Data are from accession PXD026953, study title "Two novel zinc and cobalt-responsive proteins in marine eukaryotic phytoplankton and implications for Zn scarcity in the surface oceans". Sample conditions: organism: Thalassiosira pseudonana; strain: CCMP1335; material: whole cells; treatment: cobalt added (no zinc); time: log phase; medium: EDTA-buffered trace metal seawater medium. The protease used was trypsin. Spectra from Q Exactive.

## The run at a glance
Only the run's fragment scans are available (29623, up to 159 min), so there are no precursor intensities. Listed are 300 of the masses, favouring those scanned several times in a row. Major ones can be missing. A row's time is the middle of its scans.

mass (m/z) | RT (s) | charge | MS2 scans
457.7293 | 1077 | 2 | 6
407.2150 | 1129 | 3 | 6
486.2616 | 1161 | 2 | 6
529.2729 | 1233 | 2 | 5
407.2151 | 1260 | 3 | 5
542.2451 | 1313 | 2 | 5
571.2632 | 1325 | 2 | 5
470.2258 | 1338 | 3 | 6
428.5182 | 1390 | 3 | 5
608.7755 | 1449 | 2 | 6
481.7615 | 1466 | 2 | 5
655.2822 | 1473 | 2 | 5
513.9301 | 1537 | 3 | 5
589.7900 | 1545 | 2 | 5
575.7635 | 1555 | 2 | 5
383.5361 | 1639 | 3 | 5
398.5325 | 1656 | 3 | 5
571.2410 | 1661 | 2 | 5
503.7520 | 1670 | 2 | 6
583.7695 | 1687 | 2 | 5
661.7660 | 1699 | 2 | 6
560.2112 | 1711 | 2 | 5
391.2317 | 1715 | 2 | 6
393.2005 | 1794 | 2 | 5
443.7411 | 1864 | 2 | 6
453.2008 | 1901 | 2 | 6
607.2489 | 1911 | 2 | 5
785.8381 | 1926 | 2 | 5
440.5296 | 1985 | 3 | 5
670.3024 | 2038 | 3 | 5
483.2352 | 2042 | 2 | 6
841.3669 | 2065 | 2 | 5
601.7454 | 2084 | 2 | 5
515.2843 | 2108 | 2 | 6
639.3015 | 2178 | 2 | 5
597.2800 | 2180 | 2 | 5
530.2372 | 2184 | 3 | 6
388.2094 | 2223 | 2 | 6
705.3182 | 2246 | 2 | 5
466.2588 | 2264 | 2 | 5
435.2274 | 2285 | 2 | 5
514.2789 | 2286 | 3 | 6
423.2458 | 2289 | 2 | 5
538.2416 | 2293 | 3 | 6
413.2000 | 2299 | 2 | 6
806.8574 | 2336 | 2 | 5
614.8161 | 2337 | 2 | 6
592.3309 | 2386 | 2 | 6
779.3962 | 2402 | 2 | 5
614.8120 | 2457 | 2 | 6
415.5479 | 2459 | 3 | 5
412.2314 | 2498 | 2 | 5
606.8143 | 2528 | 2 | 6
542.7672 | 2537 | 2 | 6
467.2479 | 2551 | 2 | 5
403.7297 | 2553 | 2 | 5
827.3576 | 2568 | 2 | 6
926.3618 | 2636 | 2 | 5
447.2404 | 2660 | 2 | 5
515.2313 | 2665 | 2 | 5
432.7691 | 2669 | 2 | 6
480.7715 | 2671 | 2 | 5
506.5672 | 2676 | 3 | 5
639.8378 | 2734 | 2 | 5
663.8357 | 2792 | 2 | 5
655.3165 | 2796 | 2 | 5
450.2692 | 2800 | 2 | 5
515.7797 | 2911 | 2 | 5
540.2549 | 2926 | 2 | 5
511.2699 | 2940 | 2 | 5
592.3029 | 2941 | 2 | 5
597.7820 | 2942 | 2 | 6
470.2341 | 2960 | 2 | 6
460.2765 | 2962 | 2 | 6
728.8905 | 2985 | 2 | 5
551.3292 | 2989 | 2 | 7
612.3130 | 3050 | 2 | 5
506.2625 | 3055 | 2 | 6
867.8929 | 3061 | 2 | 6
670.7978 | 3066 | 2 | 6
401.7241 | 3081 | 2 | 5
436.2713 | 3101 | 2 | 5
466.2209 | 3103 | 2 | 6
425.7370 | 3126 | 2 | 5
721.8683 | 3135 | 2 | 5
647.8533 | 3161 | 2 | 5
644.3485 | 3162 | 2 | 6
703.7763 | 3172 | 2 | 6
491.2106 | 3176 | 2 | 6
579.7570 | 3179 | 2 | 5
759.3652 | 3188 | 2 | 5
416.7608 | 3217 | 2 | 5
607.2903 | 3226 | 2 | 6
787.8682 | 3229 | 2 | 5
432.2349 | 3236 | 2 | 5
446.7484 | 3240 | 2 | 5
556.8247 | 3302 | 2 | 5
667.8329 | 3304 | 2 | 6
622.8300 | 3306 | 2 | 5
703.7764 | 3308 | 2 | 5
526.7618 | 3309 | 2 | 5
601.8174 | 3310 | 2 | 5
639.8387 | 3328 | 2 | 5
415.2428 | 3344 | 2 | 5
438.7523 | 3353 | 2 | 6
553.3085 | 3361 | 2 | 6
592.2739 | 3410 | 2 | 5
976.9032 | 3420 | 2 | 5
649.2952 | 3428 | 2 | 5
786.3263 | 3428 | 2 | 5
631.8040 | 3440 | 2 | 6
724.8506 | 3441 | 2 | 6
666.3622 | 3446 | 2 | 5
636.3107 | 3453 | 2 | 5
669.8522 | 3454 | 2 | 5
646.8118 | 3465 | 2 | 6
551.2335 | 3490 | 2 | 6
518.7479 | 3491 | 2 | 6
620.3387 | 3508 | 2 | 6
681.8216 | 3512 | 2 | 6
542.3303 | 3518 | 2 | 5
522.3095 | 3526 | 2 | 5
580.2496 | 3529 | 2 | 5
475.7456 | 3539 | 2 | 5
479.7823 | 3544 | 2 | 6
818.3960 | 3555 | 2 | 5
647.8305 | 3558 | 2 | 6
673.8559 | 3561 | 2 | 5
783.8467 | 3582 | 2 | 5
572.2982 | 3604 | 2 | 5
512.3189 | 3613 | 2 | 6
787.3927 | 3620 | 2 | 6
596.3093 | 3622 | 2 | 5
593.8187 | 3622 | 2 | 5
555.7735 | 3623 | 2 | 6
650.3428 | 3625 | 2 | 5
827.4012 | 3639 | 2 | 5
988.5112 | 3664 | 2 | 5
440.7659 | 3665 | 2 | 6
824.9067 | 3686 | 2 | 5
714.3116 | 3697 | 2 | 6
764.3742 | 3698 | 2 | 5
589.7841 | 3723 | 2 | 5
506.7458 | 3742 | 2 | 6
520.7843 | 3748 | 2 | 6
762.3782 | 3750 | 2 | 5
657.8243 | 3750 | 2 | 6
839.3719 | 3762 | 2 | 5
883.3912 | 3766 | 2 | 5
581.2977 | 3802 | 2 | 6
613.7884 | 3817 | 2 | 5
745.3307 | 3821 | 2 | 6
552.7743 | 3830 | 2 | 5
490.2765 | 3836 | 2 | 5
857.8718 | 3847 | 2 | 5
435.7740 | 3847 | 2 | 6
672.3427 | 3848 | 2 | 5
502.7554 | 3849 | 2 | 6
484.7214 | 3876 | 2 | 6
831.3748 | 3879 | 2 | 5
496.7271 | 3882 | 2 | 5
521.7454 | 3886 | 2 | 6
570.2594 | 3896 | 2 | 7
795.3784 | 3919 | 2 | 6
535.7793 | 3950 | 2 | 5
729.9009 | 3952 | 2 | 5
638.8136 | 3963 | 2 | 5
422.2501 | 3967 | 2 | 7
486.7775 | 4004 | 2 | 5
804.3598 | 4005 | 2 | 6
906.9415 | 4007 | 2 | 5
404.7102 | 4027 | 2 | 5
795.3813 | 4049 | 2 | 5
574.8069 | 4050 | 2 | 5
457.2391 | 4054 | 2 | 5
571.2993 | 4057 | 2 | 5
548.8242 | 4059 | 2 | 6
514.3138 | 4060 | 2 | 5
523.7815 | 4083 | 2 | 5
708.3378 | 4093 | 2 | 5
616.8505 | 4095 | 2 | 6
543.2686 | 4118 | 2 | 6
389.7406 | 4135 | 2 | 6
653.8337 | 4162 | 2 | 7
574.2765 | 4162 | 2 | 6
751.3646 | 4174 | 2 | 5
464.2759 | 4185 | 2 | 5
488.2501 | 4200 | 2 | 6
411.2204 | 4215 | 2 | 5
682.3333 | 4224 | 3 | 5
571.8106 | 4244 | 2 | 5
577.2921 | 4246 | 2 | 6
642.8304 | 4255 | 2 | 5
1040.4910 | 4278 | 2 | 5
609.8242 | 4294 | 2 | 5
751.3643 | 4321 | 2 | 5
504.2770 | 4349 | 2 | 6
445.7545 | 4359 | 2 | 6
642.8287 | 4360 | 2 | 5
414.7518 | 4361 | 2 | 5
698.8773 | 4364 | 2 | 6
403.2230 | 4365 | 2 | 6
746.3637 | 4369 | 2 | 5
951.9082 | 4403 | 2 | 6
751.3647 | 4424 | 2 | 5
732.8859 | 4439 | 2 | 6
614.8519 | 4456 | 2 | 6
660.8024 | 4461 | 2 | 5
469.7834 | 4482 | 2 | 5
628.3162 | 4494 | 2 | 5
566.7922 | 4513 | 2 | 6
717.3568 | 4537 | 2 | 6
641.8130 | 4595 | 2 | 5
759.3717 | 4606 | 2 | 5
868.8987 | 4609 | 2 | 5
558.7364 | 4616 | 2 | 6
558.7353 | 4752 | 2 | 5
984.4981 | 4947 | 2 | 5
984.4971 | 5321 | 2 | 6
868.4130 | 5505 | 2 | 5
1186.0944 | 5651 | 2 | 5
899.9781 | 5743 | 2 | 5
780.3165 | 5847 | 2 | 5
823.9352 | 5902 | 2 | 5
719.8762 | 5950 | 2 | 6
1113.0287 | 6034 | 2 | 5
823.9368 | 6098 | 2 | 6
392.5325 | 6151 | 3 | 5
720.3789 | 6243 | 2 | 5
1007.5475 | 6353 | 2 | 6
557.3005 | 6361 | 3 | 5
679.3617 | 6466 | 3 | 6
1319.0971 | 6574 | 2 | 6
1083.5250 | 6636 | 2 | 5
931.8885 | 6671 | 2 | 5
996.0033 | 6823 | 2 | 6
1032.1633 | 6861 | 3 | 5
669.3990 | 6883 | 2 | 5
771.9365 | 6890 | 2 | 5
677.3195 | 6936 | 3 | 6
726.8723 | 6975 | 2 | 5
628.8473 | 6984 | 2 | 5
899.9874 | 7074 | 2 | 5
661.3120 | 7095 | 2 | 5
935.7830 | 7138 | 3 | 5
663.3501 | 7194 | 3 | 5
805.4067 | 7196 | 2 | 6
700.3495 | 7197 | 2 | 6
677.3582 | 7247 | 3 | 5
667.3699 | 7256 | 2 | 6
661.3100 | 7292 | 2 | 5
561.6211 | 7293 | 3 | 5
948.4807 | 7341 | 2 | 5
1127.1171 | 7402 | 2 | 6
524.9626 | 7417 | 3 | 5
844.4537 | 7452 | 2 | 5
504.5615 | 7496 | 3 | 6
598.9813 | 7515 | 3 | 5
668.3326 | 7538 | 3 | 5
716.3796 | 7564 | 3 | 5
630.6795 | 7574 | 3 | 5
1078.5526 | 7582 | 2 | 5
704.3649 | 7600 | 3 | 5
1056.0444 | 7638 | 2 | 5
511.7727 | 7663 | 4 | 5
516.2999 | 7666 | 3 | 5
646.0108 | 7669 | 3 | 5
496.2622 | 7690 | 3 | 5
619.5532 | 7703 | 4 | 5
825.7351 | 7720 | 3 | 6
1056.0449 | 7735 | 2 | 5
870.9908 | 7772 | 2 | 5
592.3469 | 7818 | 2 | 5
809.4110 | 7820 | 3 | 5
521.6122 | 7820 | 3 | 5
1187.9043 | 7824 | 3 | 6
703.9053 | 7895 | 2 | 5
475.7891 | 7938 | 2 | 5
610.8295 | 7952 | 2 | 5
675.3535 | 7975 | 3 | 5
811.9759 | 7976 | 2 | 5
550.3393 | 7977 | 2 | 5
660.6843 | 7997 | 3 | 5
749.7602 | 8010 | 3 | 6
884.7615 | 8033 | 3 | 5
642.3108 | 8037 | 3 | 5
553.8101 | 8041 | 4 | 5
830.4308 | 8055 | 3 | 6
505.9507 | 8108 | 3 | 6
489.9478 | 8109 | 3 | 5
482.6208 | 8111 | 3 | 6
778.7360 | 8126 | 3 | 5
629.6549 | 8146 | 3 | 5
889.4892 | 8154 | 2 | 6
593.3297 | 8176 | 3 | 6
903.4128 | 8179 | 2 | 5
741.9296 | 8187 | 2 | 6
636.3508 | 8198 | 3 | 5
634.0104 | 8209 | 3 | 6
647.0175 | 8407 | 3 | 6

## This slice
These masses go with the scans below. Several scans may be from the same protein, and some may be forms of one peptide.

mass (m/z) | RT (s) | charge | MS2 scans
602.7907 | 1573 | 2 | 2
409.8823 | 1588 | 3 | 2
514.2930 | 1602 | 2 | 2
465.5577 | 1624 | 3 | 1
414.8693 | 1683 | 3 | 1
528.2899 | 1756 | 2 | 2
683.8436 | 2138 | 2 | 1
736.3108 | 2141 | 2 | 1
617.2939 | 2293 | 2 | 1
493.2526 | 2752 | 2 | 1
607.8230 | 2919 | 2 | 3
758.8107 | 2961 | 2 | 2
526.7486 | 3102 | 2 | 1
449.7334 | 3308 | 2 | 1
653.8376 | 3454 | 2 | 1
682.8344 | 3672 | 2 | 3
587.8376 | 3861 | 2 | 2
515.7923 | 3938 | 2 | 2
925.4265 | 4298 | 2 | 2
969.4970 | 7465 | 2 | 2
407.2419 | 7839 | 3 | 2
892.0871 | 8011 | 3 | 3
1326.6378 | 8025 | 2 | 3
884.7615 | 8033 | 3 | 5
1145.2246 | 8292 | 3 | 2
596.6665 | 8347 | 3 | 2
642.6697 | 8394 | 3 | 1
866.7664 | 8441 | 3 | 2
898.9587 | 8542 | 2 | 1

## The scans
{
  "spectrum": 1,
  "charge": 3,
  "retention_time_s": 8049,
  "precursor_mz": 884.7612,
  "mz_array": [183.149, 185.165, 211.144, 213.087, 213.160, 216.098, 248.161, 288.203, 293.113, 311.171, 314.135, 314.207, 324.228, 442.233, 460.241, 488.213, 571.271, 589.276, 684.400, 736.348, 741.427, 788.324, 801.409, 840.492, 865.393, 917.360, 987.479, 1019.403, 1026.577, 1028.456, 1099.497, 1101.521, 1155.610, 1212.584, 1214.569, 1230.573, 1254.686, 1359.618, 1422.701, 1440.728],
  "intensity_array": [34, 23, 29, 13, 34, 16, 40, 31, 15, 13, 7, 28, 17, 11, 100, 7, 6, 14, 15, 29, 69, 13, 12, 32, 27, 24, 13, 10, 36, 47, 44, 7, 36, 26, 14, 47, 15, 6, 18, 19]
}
Interpretation: VITPFGGEGENEPLLAYEFEPDTK, probability 99%
Fragment matches:
- y4, 460.24
- b12, 1230.57
- y8, 1028.46
- y9, 1099.50
- y2, 248.16
- internal PL-CO, 183.15
- b2, 213.16
- y6, 736.35
- internal PL, 211.14
- b3, 314.21
- y7, 865.39
- y10, 1212.58
- a2, 185.17
- y12, 1422.70
- internal PLL, 324.23
- internal YE, 293.11
- y5, 589.28
- internal PD, 213.09
- b10, 987.48
- b8, 801.41
- y4-H2O, 442.23
- internal PFGGE, 488.21
- b11, 1101.52
- internal PDT, 314.14
- y5-H2O, 571.27

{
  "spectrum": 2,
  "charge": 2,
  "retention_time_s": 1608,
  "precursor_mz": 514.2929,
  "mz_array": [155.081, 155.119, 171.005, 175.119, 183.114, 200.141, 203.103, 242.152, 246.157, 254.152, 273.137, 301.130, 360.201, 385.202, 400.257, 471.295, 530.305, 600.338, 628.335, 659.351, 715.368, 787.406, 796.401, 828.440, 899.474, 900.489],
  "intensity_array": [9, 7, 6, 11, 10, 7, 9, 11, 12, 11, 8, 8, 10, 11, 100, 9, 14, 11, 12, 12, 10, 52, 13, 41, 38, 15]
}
Interpretation: KALDEAPGVK, probability 99%
Fragment matches:
- y4, 400.26
- y8, 828.44
- b6, 628.34
- internal PGV, 254.15
- y6, 600.34
- b2-NH3, 183.11
- y7, 715.37
- internal PG, 155.08
- y5, 471.30
- b2, 200.14

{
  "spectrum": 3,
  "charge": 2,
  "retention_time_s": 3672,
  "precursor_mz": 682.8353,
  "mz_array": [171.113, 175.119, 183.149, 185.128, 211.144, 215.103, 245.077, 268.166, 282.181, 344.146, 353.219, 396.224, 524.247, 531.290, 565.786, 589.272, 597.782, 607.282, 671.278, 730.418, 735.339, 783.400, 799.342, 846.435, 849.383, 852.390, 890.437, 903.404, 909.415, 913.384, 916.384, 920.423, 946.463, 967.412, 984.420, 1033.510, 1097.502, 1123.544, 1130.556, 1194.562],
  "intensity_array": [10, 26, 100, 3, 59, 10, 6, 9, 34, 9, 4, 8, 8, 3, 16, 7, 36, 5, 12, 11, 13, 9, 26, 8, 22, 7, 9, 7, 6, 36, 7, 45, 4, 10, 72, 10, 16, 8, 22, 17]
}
Interpretation: AVPLANGAM[Oxidation]SFDR, probability 99%
Fragment matches:
- y9, 984.42
- y9-CH4SO, 920.42
- y8, 913.38
- y11²⁺, 597.78
- internal PLA, 282.18
- y1, 175.12
- y7, 799.34
- y8-CH4SO, 849.38
- y11-CH4SO, 1130.56
- y11, 1194.56
- y10, 1097.50
- y11-CH4SO²⁺, 565.79
- y7-CH4SO, 735.34
- y5, 671.28
- y10-CH4SO, 1033.51
- b2, 171.11
- b3, 268.17
- y4, 524.25
- internal PLAN, 396.22
- y11-NH3²⁺, 589.27
- y5-CH4SO, 607.28

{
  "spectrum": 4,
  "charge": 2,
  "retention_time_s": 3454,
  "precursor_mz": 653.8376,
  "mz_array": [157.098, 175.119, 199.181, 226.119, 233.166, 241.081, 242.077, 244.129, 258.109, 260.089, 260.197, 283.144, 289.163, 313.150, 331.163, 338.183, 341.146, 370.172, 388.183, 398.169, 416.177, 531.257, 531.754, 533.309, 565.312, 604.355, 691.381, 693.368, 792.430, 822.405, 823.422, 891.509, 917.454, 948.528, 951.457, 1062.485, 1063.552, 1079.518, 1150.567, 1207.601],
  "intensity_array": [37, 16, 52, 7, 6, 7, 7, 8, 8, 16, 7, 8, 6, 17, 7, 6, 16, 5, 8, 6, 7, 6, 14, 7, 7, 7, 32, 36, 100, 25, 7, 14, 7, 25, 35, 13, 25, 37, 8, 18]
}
Interpretation: VGSN[Deamidated]GVTSAC[Carbamidomethyl]LIK, probability 99%
Fragment matches:
- y7, 792.43
- b2, 157.10
- y6, 691.38
- y10, 1063.55
- y9, 948.53
- y12, 1207.60
- internal GSN[Deamidated], 260.09
- b4-H2O, 341.15
- y8, 891.51
- a5, 388.18
- y11, 1150.57
- b3, 244.13
- y4, 533.31
- b5, 416.18
- internal GSN[Deamidated]-H2O, 242.08
- y2, 260.20
- b3-H2O, 226.12
- y5, 604.36
- b5-H2O, 398.17

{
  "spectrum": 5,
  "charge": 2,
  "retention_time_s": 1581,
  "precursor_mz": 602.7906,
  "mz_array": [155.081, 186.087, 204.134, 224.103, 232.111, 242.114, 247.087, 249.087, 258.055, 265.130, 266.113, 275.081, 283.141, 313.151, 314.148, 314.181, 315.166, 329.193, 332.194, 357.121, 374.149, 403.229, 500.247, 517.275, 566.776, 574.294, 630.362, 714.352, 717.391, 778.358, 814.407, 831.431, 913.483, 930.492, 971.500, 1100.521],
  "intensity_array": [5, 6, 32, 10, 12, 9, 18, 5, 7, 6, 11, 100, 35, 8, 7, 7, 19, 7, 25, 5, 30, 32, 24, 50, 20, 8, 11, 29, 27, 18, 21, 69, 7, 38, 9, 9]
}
Interpretation: NC[Carbamidomethyl]VNSLNAQGK, probability 99%
Fragment matches:
- b2, 275.08
- y8, 831.43
- y5, 517.28
- y9, 930.49
- y2, 204.13
- y4, 403.23
- b3, 374.15
- y7, 717.39
- y3, 332.19
- y5-NH3, 500.25
- y8-NH3, 814.41
- y3-NH3, 315.17
- a2, 247.09
- y6, 630.36
- y3-H2O, 314.18
- y9-NH3, 913.48
- b2-NH3, 258.06
- internal NAQ, 314.15
- internal NA, 186.09
- b3-NH3, 357.12

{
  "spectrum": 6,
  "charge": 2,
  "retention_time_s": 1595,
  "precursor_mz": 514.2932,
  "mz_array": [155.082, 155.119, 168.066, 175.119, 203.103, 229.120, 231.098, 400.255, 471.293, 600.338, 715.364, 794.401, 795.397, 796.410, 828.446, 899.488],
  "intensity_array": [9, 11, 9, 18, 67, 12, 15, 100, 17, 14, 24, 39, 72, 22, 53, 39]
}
Same precursor as scan 2 and at about the same time. Shared peaks include scan 2's y4, y5, y6, y7 and y8.
Interpretation: KALDEAPGVK, probability 99%
Fragment matches:
- y4, 400.26
- y8, 828.45
- y9, 899.49
- y7, 715.36
- y5, 471.29
- y6, 600.34
- internal LD, 229.12
- internal PG, 155.08

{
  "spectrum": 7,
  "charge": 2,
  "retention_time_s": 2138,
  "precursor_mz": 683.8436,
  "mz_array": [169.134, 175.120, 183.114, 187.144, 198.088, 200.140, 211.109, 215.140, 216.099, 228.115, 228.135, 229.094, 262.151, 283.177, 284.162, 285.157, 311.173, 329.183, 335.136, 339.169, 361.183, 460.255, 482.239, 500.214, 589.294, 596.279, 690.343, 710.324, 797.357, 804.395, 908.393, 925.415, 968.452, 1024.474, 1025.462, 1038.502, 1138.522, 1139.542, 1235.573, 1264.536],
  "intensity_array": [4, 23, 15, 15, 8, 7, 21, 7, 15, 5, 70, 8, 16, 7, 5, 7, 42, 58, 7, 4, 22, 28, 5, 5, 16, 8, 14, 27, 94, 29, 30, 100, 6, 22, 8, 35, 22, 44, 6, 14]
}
Interpretation: LNTLQSNNGYSR, probability 90%
Fragment matches:
- y8, 925.42
- y7, 797.36
- b2, 228.14
- b3, 329.18
- y10, 1139.54
- b3-H2O, 311.17
- y9, 1038.50
- y8-NH3, 908.39
- y6, 710.32
- y1, 175.12
- b2-NH3, 211.11
- y2, 262.15
- internal NT, 216.10
- internal TL-CO, 187.14
- internal NT-H2O, 198.09
- y5, 596.28
- internal NN, 229.09
- internal TL, 215.14
- a2, 200.14
- internal NGY, 335.14
- y11-H2O, 1235.57
- y4, 482.24

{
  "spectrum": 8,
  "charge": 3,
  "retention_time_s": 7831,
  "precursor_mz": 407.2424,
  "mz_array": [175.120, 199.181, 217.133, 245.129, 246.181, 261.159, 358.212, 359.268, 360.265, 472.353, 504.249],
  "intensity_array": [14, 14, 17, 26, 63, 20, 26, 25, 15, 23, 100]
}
Interpretation: KM[Oxidation]EVPFLIVK, probability 90%
Fragment matches:
- b4, 504.25
- y2, 246.18
- internal PF, 245.13
- internal PFL, 358.21
- y3, 359.27
- y4, 472.35
- internal FL, 261.16
- internal PF-CO, 217.13

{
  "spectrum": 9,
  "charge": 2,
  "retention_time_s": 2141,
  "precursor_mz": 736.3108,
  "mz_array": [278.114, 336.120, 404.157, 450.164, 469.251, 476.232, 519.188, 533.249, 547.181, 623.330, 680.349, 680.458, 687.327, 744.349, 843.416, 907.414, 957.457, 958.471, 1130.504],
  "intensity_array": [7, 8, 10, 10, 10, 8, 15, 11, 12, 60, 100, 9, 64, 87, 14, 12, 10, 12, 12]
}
Interpretation: GGYGDNYGPGGGPM[Oxidation]R isolated at M+1, probability 90%; GGYGDNYGPGGGP[Oxidation]MR isolated at M+1, probability 5%
Positional isomers that this scan does not fully resolve.
Fragment matches under the best match:
- y8-CH4SO, 680.35
- y8, 744.35
- y7, 687.33
- y7-CH4SO, 623.33
- y9-CH4SO, 843.42
- y9, 907.41
- b6-NH3, 547.18
- y5, 533.25
- y5-CH4SO, 469.25
- b5, 450.16
- y10-CH4SO, 957.46
- internal YGD, 336.12
- y4, 476.23
- b3, 278.11

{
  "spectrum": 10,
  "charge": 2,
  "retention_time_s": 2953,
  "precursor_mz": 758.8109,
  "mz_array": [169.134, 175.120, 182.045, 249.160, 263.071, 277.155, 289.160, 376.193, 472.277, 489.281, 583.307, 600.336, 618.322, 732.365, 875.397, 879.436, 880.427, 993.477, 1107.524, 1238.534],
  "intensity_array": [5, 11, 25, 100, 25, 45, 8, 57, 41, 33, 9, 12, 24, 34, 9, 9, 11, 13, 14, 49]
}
Interpretation: DM[Oxidation]M[Oxidation]NNFNELSNR, probability 99%
Fragment matches:
- y3, 376.19
- y6, 732.37
- y4, 489.28
- b2, 263.07
- y5, 618.32
- y9, 1107.52
- y8, 993.48
- y1, 175.12
- y7, 879.44
- y2, 289.16
Probably co-isolated: YIAEYC[Carbamidomethyl]DQPVEK, charge 2, m/z 757.84; its peaks: b2 277.16, y4 472.28, y5 600.34, y7 875.40, y10 1238.53

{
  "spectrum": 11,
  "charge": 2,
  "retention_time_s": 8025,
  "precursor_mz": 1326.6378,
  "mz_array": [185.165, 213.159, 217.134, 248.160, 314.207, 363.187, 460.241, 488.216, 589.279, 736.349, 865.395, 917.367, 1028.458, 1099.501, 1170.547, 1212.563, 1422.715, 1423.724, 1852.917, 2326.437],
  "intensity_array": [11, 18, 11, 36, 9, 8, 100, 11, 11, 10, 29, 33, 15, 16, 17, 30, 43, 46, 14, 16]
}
The same neutral mass as scan 1, at another charge and at about the same time. Shared peaks include scan 1's y2, y4, y5, y6, y7, y8, y9 and y12.
Interpretation: VITPFGGEGENEPLLAYEFEPDTK, probability 99%
Fragment matches:
- y4, 460.24
- y12 M+1, 1423.72
- y12, 1422.72
- y2, 248.16
- y7, 865.40
- b2, 213.16
- y9, 1099.50
- y8, 1028.46
- y5, 589.28
- internal PFGGE, 488.22
- a2, 185.17
- y6, 736.35
- b3, 314.21
- y3, 363.19

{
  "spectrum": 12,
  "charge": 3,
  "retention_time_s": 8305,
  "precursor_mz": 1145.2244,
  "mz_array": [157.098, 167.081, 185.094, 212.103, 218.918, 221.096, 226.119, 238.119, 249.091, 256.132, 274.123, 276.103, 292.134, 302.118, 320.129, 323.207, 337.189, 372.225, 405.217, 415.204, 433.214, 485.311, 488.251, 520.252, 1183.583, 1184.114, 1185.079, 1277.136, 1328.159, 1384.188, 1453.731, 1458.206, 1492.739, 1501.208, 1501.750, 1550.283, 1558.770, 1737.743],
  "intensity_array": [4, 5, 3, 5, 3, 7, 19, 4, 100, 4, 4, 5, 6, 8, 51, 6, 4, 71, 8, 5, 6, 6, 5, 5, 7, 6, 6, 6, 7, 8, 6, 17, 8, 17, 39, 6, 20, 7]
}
Interpretation: M[Oxidation]TAISFNTWADALNGPPKPVEDATFEELPQK, probability 90%
Fragment matches:
- b2, 249.09
- y3, 372.23
- b3, 320.13
- internal PQ, 226.12
- a4, 405.22
- y25²⁺, 1384.19
- y27-NH3²⁺, 1492.74
- b3-H2O, 302.12
- a2, 221.10
- y4, 485.31
- b4, 433.21
- internal PPK, 323.21
- a3, 292.13
- b5, 520.25
- b4-H2O, 415.20
- b3-CH4SO, 256.13
- b2-CH4SO, 185.09

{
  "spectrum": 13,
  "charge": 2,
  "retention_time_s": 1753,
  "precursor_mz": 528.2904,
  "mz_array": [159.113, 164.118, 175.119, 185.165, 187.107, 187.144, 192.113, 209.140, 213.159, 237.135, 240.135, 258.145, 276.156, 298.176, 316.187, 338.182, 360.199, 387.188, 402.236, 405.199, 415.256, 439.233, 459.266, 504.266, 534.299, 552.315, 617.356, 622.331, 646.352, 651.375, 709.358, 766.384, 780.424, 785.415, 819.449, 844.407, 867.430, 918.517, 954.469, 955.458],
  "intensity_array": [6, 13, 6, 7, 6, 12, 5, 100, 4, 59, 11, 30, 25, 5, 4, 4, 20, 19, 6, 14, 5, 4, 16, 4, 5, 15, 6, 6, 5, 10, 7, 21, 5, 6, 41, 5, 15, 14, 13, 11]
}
Interpretation: HVTTLVEEK, probability 99%
Fragment matches:
- a2, 209.14
- b2, 237.14
- y7, 819.45
- y2-H2O, 258.15
- y2, 276.16
- y3-H2O, 387.19
- b5, 552.32
- y8, 918.52
- y3, 405.20
- b6, 651.38
- internal LV-CO, 185.17
- y5, 617.36
- b7, 780.42
- internal VTTL, 415.26
- internal TTL-H2O, 298.18
- b5-H2O, 534.30
- b4, 439.23
- internal LV, 213.16
- y4, 504.27
- internal TTL, 316.19
- b3, 338.18
Probably co-isolated: VSTGSYVANR, charge 2, m/z 527.27; its peaks: y1 175.12, b2 187.11, y3 360.20, y4 459.27, y5 622.33, y7 766.38, y8 867.43, y9 954.47

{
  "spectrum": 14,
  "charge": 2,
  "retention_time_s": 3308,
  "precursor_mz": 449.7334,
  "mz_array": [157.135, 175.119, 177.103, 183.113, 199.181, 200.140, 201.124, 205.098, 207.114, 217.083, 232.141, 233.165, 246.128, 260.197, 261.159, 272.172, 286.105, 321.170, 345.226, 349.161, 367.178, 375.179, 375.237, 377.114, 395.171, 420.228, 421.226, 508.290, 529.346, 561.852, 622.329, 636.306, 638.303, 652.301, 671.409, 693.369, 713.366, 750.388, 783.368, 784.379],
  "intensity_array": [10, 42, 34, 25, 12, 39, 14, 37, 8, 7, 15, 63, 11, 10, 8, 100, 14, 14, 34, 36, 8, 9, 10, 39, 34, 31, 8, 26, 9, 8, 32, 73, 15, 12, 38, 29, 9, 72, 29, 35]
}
Interpretation: FGANYLGR isolated at M+1, probability 99%
Fragment matches:
- y7, 750.39
- y1, 175.12
- b2, 205.10
- a2, 177.10
- y3, 345.23
- y5, 622.33
- y6, 693.37
- y4, 508.29
- y2, 232.14

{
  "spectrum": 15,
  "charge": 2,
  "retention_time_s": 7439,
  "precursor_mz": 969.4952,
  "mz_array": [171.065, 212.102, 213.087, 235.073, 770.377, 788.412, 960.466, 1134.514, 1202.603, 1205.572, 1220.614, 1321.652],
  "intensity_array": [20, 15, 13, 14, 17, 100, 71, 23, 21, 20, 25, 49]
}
Interpretation: VGLSM[Oxidation]LTFLGDPNSELTK, probability 60%
Fragment matches:
- y7, 788.41
- y9, 960.47
- y12, 1321.65
- y11, 1220.61
- y11-H2O, 1202.60
- internal PN, 212.10
- internal SM[Oxidation], 235.07
- internal DP, 213.09

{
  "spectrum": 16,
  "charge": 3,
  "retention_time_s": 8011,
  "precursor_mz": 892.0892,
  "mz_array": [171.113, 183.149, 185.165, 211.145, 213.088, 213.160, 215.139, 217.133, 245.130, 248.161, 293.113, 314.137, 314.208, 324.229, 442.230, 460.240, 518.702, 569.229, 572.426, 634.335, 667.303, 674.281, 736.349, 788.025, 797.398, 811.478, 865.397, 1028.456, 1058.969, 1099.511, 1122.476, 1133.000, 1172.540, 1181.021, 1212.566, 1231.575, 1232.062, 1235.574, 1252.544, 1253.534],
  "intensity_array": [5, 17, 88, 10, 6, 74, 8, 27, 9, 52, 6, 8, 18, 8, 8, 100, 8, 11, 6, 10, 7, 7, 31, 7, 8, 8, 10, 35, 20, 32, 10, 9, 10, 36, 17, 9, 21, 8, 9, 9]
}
Interpretation: VITPFGGEGENEPLLAYEFEPDTK plus a sodium ion in place of a proton (+21.982 Da), site not determined, probability 40%
Fragment matches:
- y4, 460.24
- a2, 185.17
- b2, 213.16
- y2, 248.16
- y21²⁺, 1181.02
- y8, 1028.46
- y6, 736.35
- internal PF-CO, 217.13
- y19²⁺, 1058.97
- b3, 314.21
- internal PL-CO, 183.15
- y10, 1212.57
- internal PL, 211.15
- y7, 865.40
- internal PF, 245.13
- b12, 1252.54
- y4-H2O, 442.23
- internal PDT, 314.14
- internal IT, 215.14
- internal PLL, 324.23
- internal PD, 213.09
- internal YE, 293.11

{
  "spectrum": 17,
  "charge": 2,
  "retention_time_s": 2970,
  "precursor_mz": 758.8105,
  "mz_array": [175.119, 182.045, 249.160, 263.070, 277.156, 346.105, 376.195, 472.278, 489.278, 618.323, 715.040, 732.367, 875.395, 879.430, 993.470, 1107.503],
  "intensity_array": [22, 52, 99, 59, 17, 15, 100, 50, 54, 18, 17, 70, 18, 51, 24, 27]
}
The same precursor as scan 10 and at about the same time. The peaks in common include that scan's y1, y3, y4, y5, y6, y7, y8 and y9.
Interpretation: DM[Oxidation]M[Oxidation]NNFNELSNR, probability 99%
Fragment matches:
- y3, 376.20
- y6, 732.37
- b2, 263.07
- y4, 489.28
- y7, 879.43
- y9, 1107.50
- y8, 993.47
- y1, 175.12
- y5, 618.32
- b3-CH4SO, 346.11

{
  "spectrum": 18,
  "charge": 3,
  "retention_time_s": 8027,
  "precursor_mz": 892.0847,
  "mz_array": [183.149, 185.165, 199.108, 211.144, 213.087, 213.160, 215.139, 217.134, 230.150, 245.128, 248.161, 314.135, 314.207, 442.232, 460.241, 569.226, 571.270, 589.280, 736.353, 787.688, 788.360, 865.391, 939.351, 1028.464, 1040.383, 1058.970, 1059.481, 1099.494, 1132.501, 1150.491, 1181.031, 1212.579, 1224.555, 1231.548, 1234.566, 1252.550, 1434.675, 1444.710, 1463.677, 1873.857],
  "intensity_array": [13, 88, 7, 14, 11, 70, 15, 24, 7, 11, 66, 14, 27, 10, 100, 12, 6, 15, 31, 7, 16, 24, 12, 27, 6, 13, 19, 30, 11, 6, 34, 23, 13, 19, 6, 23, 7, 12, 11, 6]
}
Compared with scan 1, the neutral mass is about 21.97 Da heavier. Recurring here: that scan's y2, y4, y5, y6, y7, y8, y9 and y10. Shifted by that mass: scan 1's b12 to 1252.55.
Interpretation: VITPFGGEGENEPLLAYEFEPDTK, carrying a sodium ion in place of a proton (+21.982 Da) at an undetermined site, probability 90%
Fragment matches:
- y4, 460.24
- a2, 185.17
- b2, 213.16
- y2, 248.16
- y21²⁺, 1181.03
- y6, 736.35
- y9, 1099.49
- b3, 314.21
- y8, 1028.46
- y7, 865.39
- internal PF-CO, 217.13
- y10, 1212.58
- b12, 1252.55
- y22²⁺, 1231.55
- y19²⁺ M+1, 1059.48
- y5, 589.28
- internal IT, 215.14
- internal PL, 211.14
- internal PDT, 314.14
- y19²⁺, 1058.97
- a12, 1224.56
- internal PL-CO, 183.15
- internal YEFE, 569.23
- y20²⁺, 1132.50
- internal PD, 213.09
- internal PF, 245.13
- y4-H2O, 442.23
- internal TP, 199.11
- y2-H2O, 230.15
- y21³⁺, 787.69
- y5-H2O, 571.27
- y16, 1873.86

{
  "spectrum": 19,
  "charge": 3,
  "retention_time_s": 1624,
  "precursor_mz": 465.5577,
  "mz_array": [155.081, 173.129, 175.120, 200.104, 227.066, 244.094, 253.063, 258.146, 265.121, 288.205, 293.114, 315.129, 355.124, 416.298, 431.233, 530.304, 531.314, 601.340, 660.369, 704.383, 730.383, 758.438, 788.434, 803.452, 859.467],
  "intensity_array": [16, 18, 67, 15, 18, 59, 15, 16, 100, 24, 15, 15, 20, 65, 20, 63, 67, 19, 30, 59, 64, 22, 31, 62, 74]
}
Interpretation: YEDQAQEDKLR, probability 99%
Fragment matches:
- a2, 265.12
- y7, 859.47
- y1, 175.12
- y3, 416.30
- internal DQ, 244.09
- y6, 788.43
- y5, 660.37
- y2, 288.21
- internal DQA, 315.13
- b2, 293.11
- internal QA, 200.10

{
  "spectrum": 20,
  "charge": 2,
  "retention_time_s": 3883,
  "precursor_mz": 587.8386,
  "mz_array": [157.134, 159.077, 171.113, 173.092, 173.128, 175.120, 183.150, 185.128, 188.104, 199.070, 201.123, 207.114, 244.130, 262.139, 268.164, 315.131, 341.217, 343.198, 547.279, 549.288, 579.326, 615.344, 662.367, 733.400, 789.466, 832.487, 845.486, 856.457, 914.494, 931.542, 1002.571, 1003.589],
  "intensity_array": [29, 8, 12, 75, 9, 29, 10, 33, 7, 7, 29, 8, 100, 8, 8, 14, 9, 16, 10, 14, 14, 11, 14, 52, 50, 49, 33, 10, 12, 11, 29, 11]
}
Interpretation: TAAVVALTSVDK, probability 99%
Fragment matches:
- b3, 244.13
- b2, 173.09
- y7, 733.40
- y8, 832.49
- internal AL, 185.13
- internal AL-CO, 157.13
- y10, 1002.57
- b4, 343.20
- y5, 549.29
- precursor-NH3²⁺, 579.33
- y6, 662.37
- internal AV, 171.11
- y9, 931.54
- internal AAVV, 341.22
- y2, 262.14

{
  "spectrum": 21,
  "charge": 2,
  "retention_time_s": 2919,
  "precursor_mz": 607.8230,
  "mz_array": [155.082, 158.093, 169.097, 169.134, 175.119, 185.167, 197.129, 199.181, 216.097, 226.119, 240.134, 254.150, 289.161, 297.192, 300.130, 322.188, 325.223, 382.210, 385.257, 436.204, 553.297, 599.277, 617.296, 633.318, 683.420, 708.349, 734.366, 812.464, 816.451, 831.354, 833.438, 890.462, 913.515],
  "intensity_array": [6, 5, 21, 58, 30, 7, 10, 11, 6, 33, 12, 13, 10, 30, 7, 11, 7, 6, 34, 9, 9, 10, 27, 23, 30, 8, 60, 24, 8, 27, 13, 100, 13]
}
Interpretation: AGPVGVTVETER, probability 99%
Fragment matches:
- y8, 890.46
- y6, 734.37
- internal PV-CO, 169.13
- b3, 226.12
- y1, 175.12
- y5, 633.32
- y7, 833.44
- internal GPV, 254.15
- internal PV, 197.13
- b5, 382.21
- internal GP, 155.08
- y1-NH3, 158.09

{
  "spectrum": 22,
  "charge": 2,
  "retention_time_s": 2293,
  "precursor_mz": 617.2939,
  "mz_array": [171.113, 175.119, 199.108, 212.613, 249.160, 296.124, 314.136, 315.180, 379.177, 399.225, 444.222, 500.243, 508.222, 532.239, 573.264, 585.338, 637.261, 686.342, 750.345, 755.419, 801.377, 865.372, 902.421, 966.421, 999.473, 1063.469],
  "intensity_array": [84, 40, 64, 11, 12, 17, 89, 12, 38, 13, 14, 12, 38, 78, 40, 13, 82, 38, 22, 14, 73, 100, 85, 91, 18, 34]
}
Interpretation: VAPTDIEEGM[Oxidation]R, probability 99%
Fragment matches:
- y7, 865.37
- y8, 966.42
- internal PTD, 314.14
- y8-CH4SO, 902.42
- b2, 171.11
- y5, 637.26
- y9²⁺, 532.24
- y7-CH4SO, 801.38
- internal PT, 199.11
- y1, 175.12
- y5-CH4SO, 573.26
- y3, 379.18
- y4, 508.22
- y9, 1063.47
- y6, 750.35
- y9-CH4SO, 999.47
- internal PTD-H2O, 296.12
- y4-CH4SO, 444.22
- y3-CH4SO, 315.18
- y9-CH4SO²⁺, 500.24

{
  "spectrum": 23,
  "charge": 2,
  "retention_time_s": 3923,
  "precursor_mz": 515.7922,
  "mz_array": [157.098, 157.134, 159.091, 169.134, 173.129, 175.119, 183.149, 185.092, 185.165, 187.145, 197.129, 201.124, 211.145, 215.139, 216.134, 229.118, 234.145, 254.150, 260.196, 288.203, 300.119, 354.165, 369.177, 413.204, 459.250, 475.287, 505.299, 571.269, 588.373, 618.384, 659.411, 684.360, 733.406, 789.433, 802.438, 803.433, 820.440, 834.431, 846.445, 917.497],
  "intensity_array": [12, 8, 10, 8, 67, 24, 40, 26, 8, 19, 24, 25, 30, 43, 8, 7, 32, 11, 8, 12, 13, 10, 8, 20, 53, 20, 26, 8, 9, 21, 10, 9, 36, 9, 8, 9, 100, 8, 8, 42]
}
Interpretation: LPSDLSALSK, probability 99%
Fragment matches:
- y8, 820.44
- internal LS-CO, 173.13
- y9²⁺, 459.25
- y9, 917.50
- a2, 183.15
- y7, 733.41
- y2, 234.15
- b2, 211.15
- internal PS, 185.09
- y5, 505.30
- internal LS, 201.12
- y6, 618.38
- b4, 413.20
- internal PSD, 300.12
- internal PS-CO, 157.10
- b7, 684.36
- y8-H2O, 802.44
- internal PSDLSA, 571.27
- y2-H2O, 216.13
- internal DL, 229.12

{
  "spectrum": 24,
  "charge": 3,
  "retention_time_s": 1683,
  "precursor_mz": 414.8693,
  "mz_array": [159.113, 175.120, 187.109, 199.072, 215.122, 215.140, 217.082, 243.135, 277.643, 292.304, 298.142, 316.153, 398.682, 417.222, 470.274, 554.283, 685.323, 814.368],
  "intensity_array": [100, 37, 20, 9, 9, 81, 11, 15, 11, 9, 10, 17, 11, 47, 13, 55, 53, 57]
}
Interpretation: LESVEMHQNR, probability 99%
Fragment matches:
- internal SV-CO, 159.11
- a2, 215.14
- y6, 814.37
- y4, 554.28
- y5, 685.32
- y3, 417.22
- y1, 175.12
- internal SV, 187.11
- internal ESV, 316.15
- b2, 243.14
- y6-H2O²⁺, 398.68
- y4²⁺, 277.64
- internal ES, 217.08
- internal ESV-H2O, 298.14
- internal ES-H2O, 199.07

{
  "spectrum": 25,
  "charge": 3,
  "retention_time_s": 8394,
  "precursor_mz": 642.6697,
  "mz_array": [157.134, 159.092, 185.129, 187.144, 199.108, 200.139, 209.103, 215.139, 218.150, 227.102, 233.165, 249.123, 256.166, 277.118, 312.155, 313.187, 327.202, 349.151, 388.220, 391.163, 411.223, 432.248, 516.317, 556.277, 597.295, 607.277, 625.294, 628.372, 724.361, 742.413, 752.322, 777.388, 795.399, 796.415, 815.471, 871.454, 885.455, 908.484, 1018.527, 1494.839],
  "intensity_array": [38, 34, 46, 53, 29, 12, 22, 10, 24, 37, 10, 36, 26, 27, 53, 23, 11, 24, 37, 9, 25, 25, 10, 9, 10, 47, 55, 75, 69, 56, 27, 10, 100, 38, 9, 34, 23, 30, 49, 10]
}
Interpretation: AHSESIVAIFENPVDVAK, probability 99%
Fragment matches:
- b8, 795.40
- y6, 628.37
- b7, 724.36
- y7, 742.41
- b6, 625.29
- internal PVD, 312.16
- y9, 1018.53
- b6-H2O, 607.28
- internal FE-CO, 249.12
- y8, 871.45
- b9, 908.48
- internal FE, 277.12
- internal PVDV, 411.22
- y4, 432.25
- y2, 218.15
- b2, 209.10
- y2-H2O, 200.14
- b8-H2O, 777.39
- a6, 597.30
- internal FEN, 391.16
Probably co-isolated: IAAAILGGVDNIWIKPGSK, charge 3, m/z 641.71; its peaks: b2 185.13, b3 256.17, b4 327.20, y4 388.22, y5 516.32

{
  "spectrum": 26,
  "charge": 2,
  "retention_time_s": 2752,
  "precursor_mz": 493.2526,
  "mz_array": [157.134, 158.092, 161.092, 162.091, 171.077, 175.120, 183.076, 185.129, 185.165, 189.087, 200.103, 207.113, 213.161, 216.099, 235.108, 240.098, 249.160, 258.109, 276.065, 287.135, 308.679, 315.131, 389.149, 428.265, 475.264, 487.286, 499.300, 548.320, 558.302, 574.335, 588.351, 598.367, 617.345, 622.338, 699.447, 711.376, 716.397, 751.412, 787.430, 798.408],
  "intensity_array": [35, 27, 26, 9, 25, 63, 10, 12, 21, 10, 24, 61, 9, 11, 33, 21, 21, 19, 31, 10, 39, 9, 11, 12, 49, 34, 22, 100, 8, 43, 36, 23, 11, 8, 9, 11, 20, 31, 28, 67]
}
Interpretation: no peptide assigned

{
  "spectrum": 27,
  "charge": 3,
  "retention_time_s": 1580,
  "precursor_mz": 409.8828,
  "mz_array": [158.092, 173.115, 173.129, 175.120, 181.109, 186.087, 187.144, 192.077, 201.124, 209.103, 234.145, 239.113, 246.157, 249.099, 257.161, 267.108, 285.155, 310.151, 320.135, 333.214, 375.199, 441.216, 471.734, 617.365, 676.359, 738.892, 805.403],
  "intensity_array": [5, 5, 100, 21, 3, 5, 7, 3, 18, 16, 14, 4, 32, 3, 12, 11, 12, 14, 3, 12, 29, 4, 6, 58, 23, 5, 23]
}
Interpretation: LTAHESTIEAR, probability 99%
Fragment matches:
- y2, 246.16
- y3, 375.20
- y7, 805.40
- y6, 676.36
- y1, 175.12
- internal TAH, 310.15
- a2, 187.14
- y8²⁺, 471.73
- y1-NH3, 158.09

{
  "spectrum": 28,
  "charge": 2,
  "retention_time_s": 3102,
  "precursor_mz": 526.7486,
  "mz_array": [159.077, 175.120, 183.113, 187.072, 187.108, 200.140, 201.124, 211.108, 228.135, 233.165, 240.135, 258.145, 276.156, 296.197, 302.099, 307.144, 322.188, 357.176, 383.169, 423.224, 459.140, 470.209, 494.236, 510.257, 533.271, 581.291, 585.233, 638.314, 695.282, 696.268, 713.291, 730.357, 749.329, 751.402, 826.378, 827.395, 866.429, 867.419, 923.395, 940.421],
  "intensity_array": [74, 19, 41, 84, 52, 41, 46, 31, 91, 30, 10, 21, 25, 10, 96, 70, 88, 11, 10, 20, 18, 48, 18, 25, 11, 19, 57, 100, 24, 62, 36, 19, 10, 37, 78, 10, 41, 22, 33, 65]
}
Interpretation: GEDLGASFEK, probability 99%
Fragment matches:
- y6, 638.31
- b3, 302.10
- b2, 187.07
- a2, 159.08
- y8, 866.43
- y7, 751.40
- y2, 276.16
- y4, 510.26
- y2-H2O, 258.15
- y3, 423.22
- y5, 581.29
- internal DLGA, 357.18

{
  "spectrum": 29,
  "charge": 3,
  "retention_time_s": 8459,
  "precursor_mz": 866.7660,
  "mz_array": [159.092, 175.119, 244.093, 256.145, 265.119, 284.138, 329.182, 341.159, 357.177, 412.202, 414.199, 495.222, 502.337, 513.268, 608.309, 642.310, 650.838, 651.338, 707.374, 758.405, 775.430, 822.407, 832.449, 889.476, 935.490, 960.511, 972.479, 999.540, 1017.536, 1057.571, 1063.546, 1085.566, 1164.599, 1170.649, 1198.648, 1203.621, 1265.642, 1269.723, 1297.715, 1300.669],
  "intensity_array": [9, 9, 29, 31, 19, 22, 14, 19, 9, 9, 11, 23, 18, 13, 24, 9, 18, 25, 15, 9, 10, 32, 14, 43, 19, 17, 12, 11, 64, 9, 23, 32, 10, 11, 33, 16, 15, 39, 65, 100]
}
Interpretation: GADLGVEYTAGSIVTTGALDVLNM[Oxidation]SK, probability 99%
Fragment matches:
- y7, 822.41
- b3, 244.09
- y5, 608.31
- y10, 1063.55
- y4, 495.22
- y8, 935.49
- y12, 1265.64
- y6, 707.37
- a4, 329.18
- b6, 513.27
- b5, 414.20
- y11, 1164.60
- y7-CH4SO, 758.41
- b4, 357.18
- b7, 642.31

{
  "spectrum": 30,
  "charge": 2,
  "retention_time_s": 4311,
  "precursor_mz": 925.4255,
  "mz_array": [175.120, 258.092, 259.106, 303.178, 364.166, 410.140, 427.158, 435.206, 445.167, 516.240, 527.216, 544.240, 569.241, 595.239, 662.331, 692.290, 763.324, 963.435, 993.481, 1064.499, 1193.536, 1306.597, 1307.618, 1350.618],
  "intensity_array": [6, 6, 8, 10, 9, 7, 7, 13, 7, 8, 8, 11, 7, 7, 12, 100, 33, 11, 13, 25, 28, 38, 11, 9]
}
Interpretation: ADGSNVLETSLAPC[Carbamidomethyl]AGC[Carbamidomethyl]K, probability 99%
Fragment matches:
- y6, 692.29
- y12, 1306.60
- y7, 763.32
- y11, 1193.54
- y10, 1064.50
- y4, 435.21
- b6, 544.24
- y9, 963.44
- y3, 364.17
- internal GSN, 259.11
- b6-NH3, 527.22
- y5, 595.24
- b5, 445.17
- b5-H2O, 427.16
- internal PC[Carbamidomethyl], 258.09

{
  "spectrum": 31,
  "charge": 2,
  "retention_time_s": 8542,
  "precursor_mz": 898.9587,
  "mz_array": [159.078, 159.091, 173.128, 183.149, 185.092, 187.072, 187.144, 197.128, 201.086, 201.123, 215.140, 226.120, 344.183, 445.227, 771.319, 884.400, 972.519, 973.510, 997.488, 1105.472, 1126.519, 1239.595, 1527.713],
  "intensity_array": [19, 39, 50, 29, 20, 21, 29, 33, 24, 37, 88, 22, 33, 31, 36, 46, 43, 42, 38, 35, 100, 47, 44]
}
Interpretation: ITTELIEIISGASALED + a sodium ion in place of a proton (+21.982 Da) (site open), probability 40%
Fragment matches:
- y11, 1126.52
- b2, 215.14
- internal IS-CO, 173.13
- y12, 1239.60
- y9, 884.40
- y10, 997.49
- internal IS, 201.12
- y8, 771.32
- b2-H2O, 197.13
- internal TEL, 344.18
- b4, 445.23
- a2, 187.14
- internal AS, 159.08

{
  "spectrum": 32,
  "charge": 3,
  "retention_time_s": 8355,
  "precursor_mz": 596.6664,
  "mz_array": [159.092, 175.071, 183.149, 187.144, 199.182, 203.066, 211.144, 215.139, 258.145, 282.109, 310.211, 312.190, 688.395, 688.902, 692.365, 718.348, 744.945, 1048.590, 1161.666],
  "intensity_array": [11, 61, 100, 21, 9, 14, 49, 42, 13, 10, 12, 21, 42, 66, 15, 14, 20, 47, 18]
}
Interpretation: DSPLTLISIRPTAFEK, probability 90%
Fragment matches:
- internal PL-CO, 183.15
- y12²⁺ M+1, 688.90
- a2, 175.07
- internal PL, 211.14
- y9, 1048.59
- y12²⁺, 688.40
- internal LT, 215.14
- internal LT-CO, 187.14
- y13²⁺, 744.95
- y10, 1161.67
- y6, 692.37
- b2, 203.07
- y2-H2O, 258.15
- b3-H2O, 282.11

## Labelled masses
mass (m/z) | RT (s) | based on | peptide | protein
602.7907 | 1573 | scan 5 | NC[Carbamidomethyl]VNSLNAQGK | ATP synthase subunit gamma, mitochondrial (B8C1R6)
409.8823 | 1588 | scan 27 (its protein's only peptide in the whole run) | LTAHESTIEAR | Uncharacterized protein (B8CE59) (rests on one peptide)
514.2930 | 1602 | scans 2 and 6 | KALDEAPGVK | ASDH
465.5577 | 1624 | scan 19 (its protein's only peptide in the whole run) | YEDQAQEDKLR | HMG box domain-containing protein (B8CA06) (rests on one peptide)
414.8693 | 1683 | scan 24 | LESVEMHQNR | L domain-like protein (B8C088)
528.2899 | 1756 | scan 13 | HVTTLVEEK | 60S ribosomal protein L7a (B5YM44)
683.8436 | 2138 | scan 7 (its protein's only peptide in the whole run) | LNTLQSNNGYSR | Glycoside hydrolase (B8LBV8) (rests on one peptide)
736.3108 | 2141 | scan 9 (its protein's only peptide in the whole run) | GGYGDNYGPGGGPM[Oxidation]R isolated at M+1 (site uncertain) | Uncharacterized protein (B8C199) (rests on one peptide)
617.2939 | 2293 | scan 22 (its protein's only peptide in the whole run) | VAPTDIEEGM[Oxidation]R | RPT1 (rests on one peptide)
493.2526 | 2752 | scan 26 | unassigned | -
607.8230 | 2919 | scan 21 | AGPVGVTVETER | Uncharacterized protein (B8BQH4)
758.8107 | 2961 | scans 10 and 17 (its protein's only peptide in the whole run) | DM[Oxidation]M[Oxidation]NNFNELSNR | Uncharacterized protein (B8C199) (rests on one peptide)
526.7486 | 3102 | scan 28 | GEDLGASFEK | Elongation factor G, mitochondrial (B8CET1)
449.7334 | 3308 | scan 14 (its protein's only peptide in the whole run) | FGANYLGR isolated at M+1 | Electron transfer flavoprotein subunit alpha (B8C4K4) (rests on one peptide)
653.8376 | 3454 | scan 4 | VGSN[Deamidated]GVTSAC[Carbamidomethyl]LIK | Uncharacterized protein (B8BQH4)
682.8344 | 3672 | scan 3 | AVPLANGAM[Oxidation]SFDR | Uncharacterized protein (B8BQT6)
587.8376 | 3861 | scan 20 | TAAVVALTSVDK | 60S ribosomal protein L7a (B5YM44)
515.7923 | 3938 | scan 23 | LPSDLSALSK | L domain-like protein (B8C088)
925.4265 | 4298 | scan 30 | ADGSNVLETSLAPC[Carbamidomethyl]AGC[Carbamidomethyl]K | Uncharacterized protein (B8BQH4)
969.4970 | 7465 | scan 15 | VGLSM[Oxidation]LTFLGDPNSELTK (uncertain) | Redoxin domain-containing protein (B8CEJ4), if the peptide is right
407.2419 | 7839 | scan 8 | KM[Oxidation]EVPFLIVK | 60S ribosomal protein L7a (B5YM44)
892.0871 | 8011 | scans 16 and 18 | VITPFGGEGENEPLLAYEFEPDTK with a sodium ion in place of a proton (+21.982 Da) (unlocalised) | ATP synthase subunit gamma, mitochondrial (B8C1R6)
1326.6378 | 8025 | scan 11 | VITPFGGEGENEPLLAYEFEPDTK | ATP synthase subunit gamma, mitochondrial (B8C1R6)
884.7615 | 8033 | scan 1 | VITPFGGEGENEPLLAYEFEPDTK | ATP synthase subunit gamma, mitochondrial (B8C1R6)
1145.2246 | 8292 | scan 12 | M[Oxidation]TAISFNTWADALNGPPKPVEDATFEELPQK | ATP synthase subunit gamma, mitochondrial (B8C1R6)
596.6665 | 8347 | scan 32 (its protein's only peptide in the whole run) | DSPLTLISIRPTAFEK | Electron transfer flavoprotein subunit alpha (B8C4K4) (rests on one peptide)
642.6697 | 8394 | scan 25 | AHSESIVAIFENPVDVAK | ASDH
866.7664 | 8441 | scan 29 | GADLGVEYTAGSIVTTGALDVLNM[Oxidation]SK | Uncharacterized protein (B8BQH4)
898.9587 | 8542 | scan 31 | ITTELIEIISGASALED, carrying a sodium ion in place of a proton (+21.982 Da) at an undetermined site (only a guess) | ATP synthase subunit gamma, mitochondrial (B8C1R6), if the peptide is right

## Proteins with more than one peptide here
- Scans 1, 5, 11, 12 and 18: 3 peptides of ATP synthase subunit gamma, mitochondrial (THAPSDRAFT_5026, B8C1R6, Thalassiosira pseudonana). These scans cover residues 40-70, 96-106 and 182-205 of its 282 residues. Scans 16 and 31 may belong here too.
- Scans 2, 6 and 25: 2 peptides of aspartate-semialdehyde dehydrogenase (ASDH, B8BYC9, Thalassiosira pseudonana). These scans cover residues 246-263 and 266-275 of its 345 residues.
- Scans 4, 21, 29 and 30: 4 peptides of Uncharacterized protein (THAPSDRAFT_25918, B8BQH4, Thalassiosira pseudonana). These scans cover residues 32-43, 71-88, 96-121 and 226-238 of its 268 residues.
- Scans 8, 13 and 20: 3 peptides of 60S ribosomal protein L7a (THAPS_269961, B5YM44, Thalassiosira pseudonana). These scans cover residues 136-144, 170-179 and 192-203 of its 263 residues.
- Scans 9, 10 and 17: 2 peptides of Uncharacterized protein (THAPSDRAFT_4225, B8C199, Thalassiosira pseudonana). These scans cover residues 273-287 and 339-350 of its 379 residues.
- Scans 14 and 32: 2 peptides of Electron transfer flavoprotein subunit alpha (THAPSDRAFT_41216, B8C4K4, Thalassiosira pseudonana). These scans cover residues 127-134 and 173-188 of its 343 residues.
- Scans 23 and 24: 2 peptides of L domain-like protein (THAPSDRAFT_268761, B8C088, Thalassiosira pseudonana). These scans cover residues 37-56 of its 560 residues.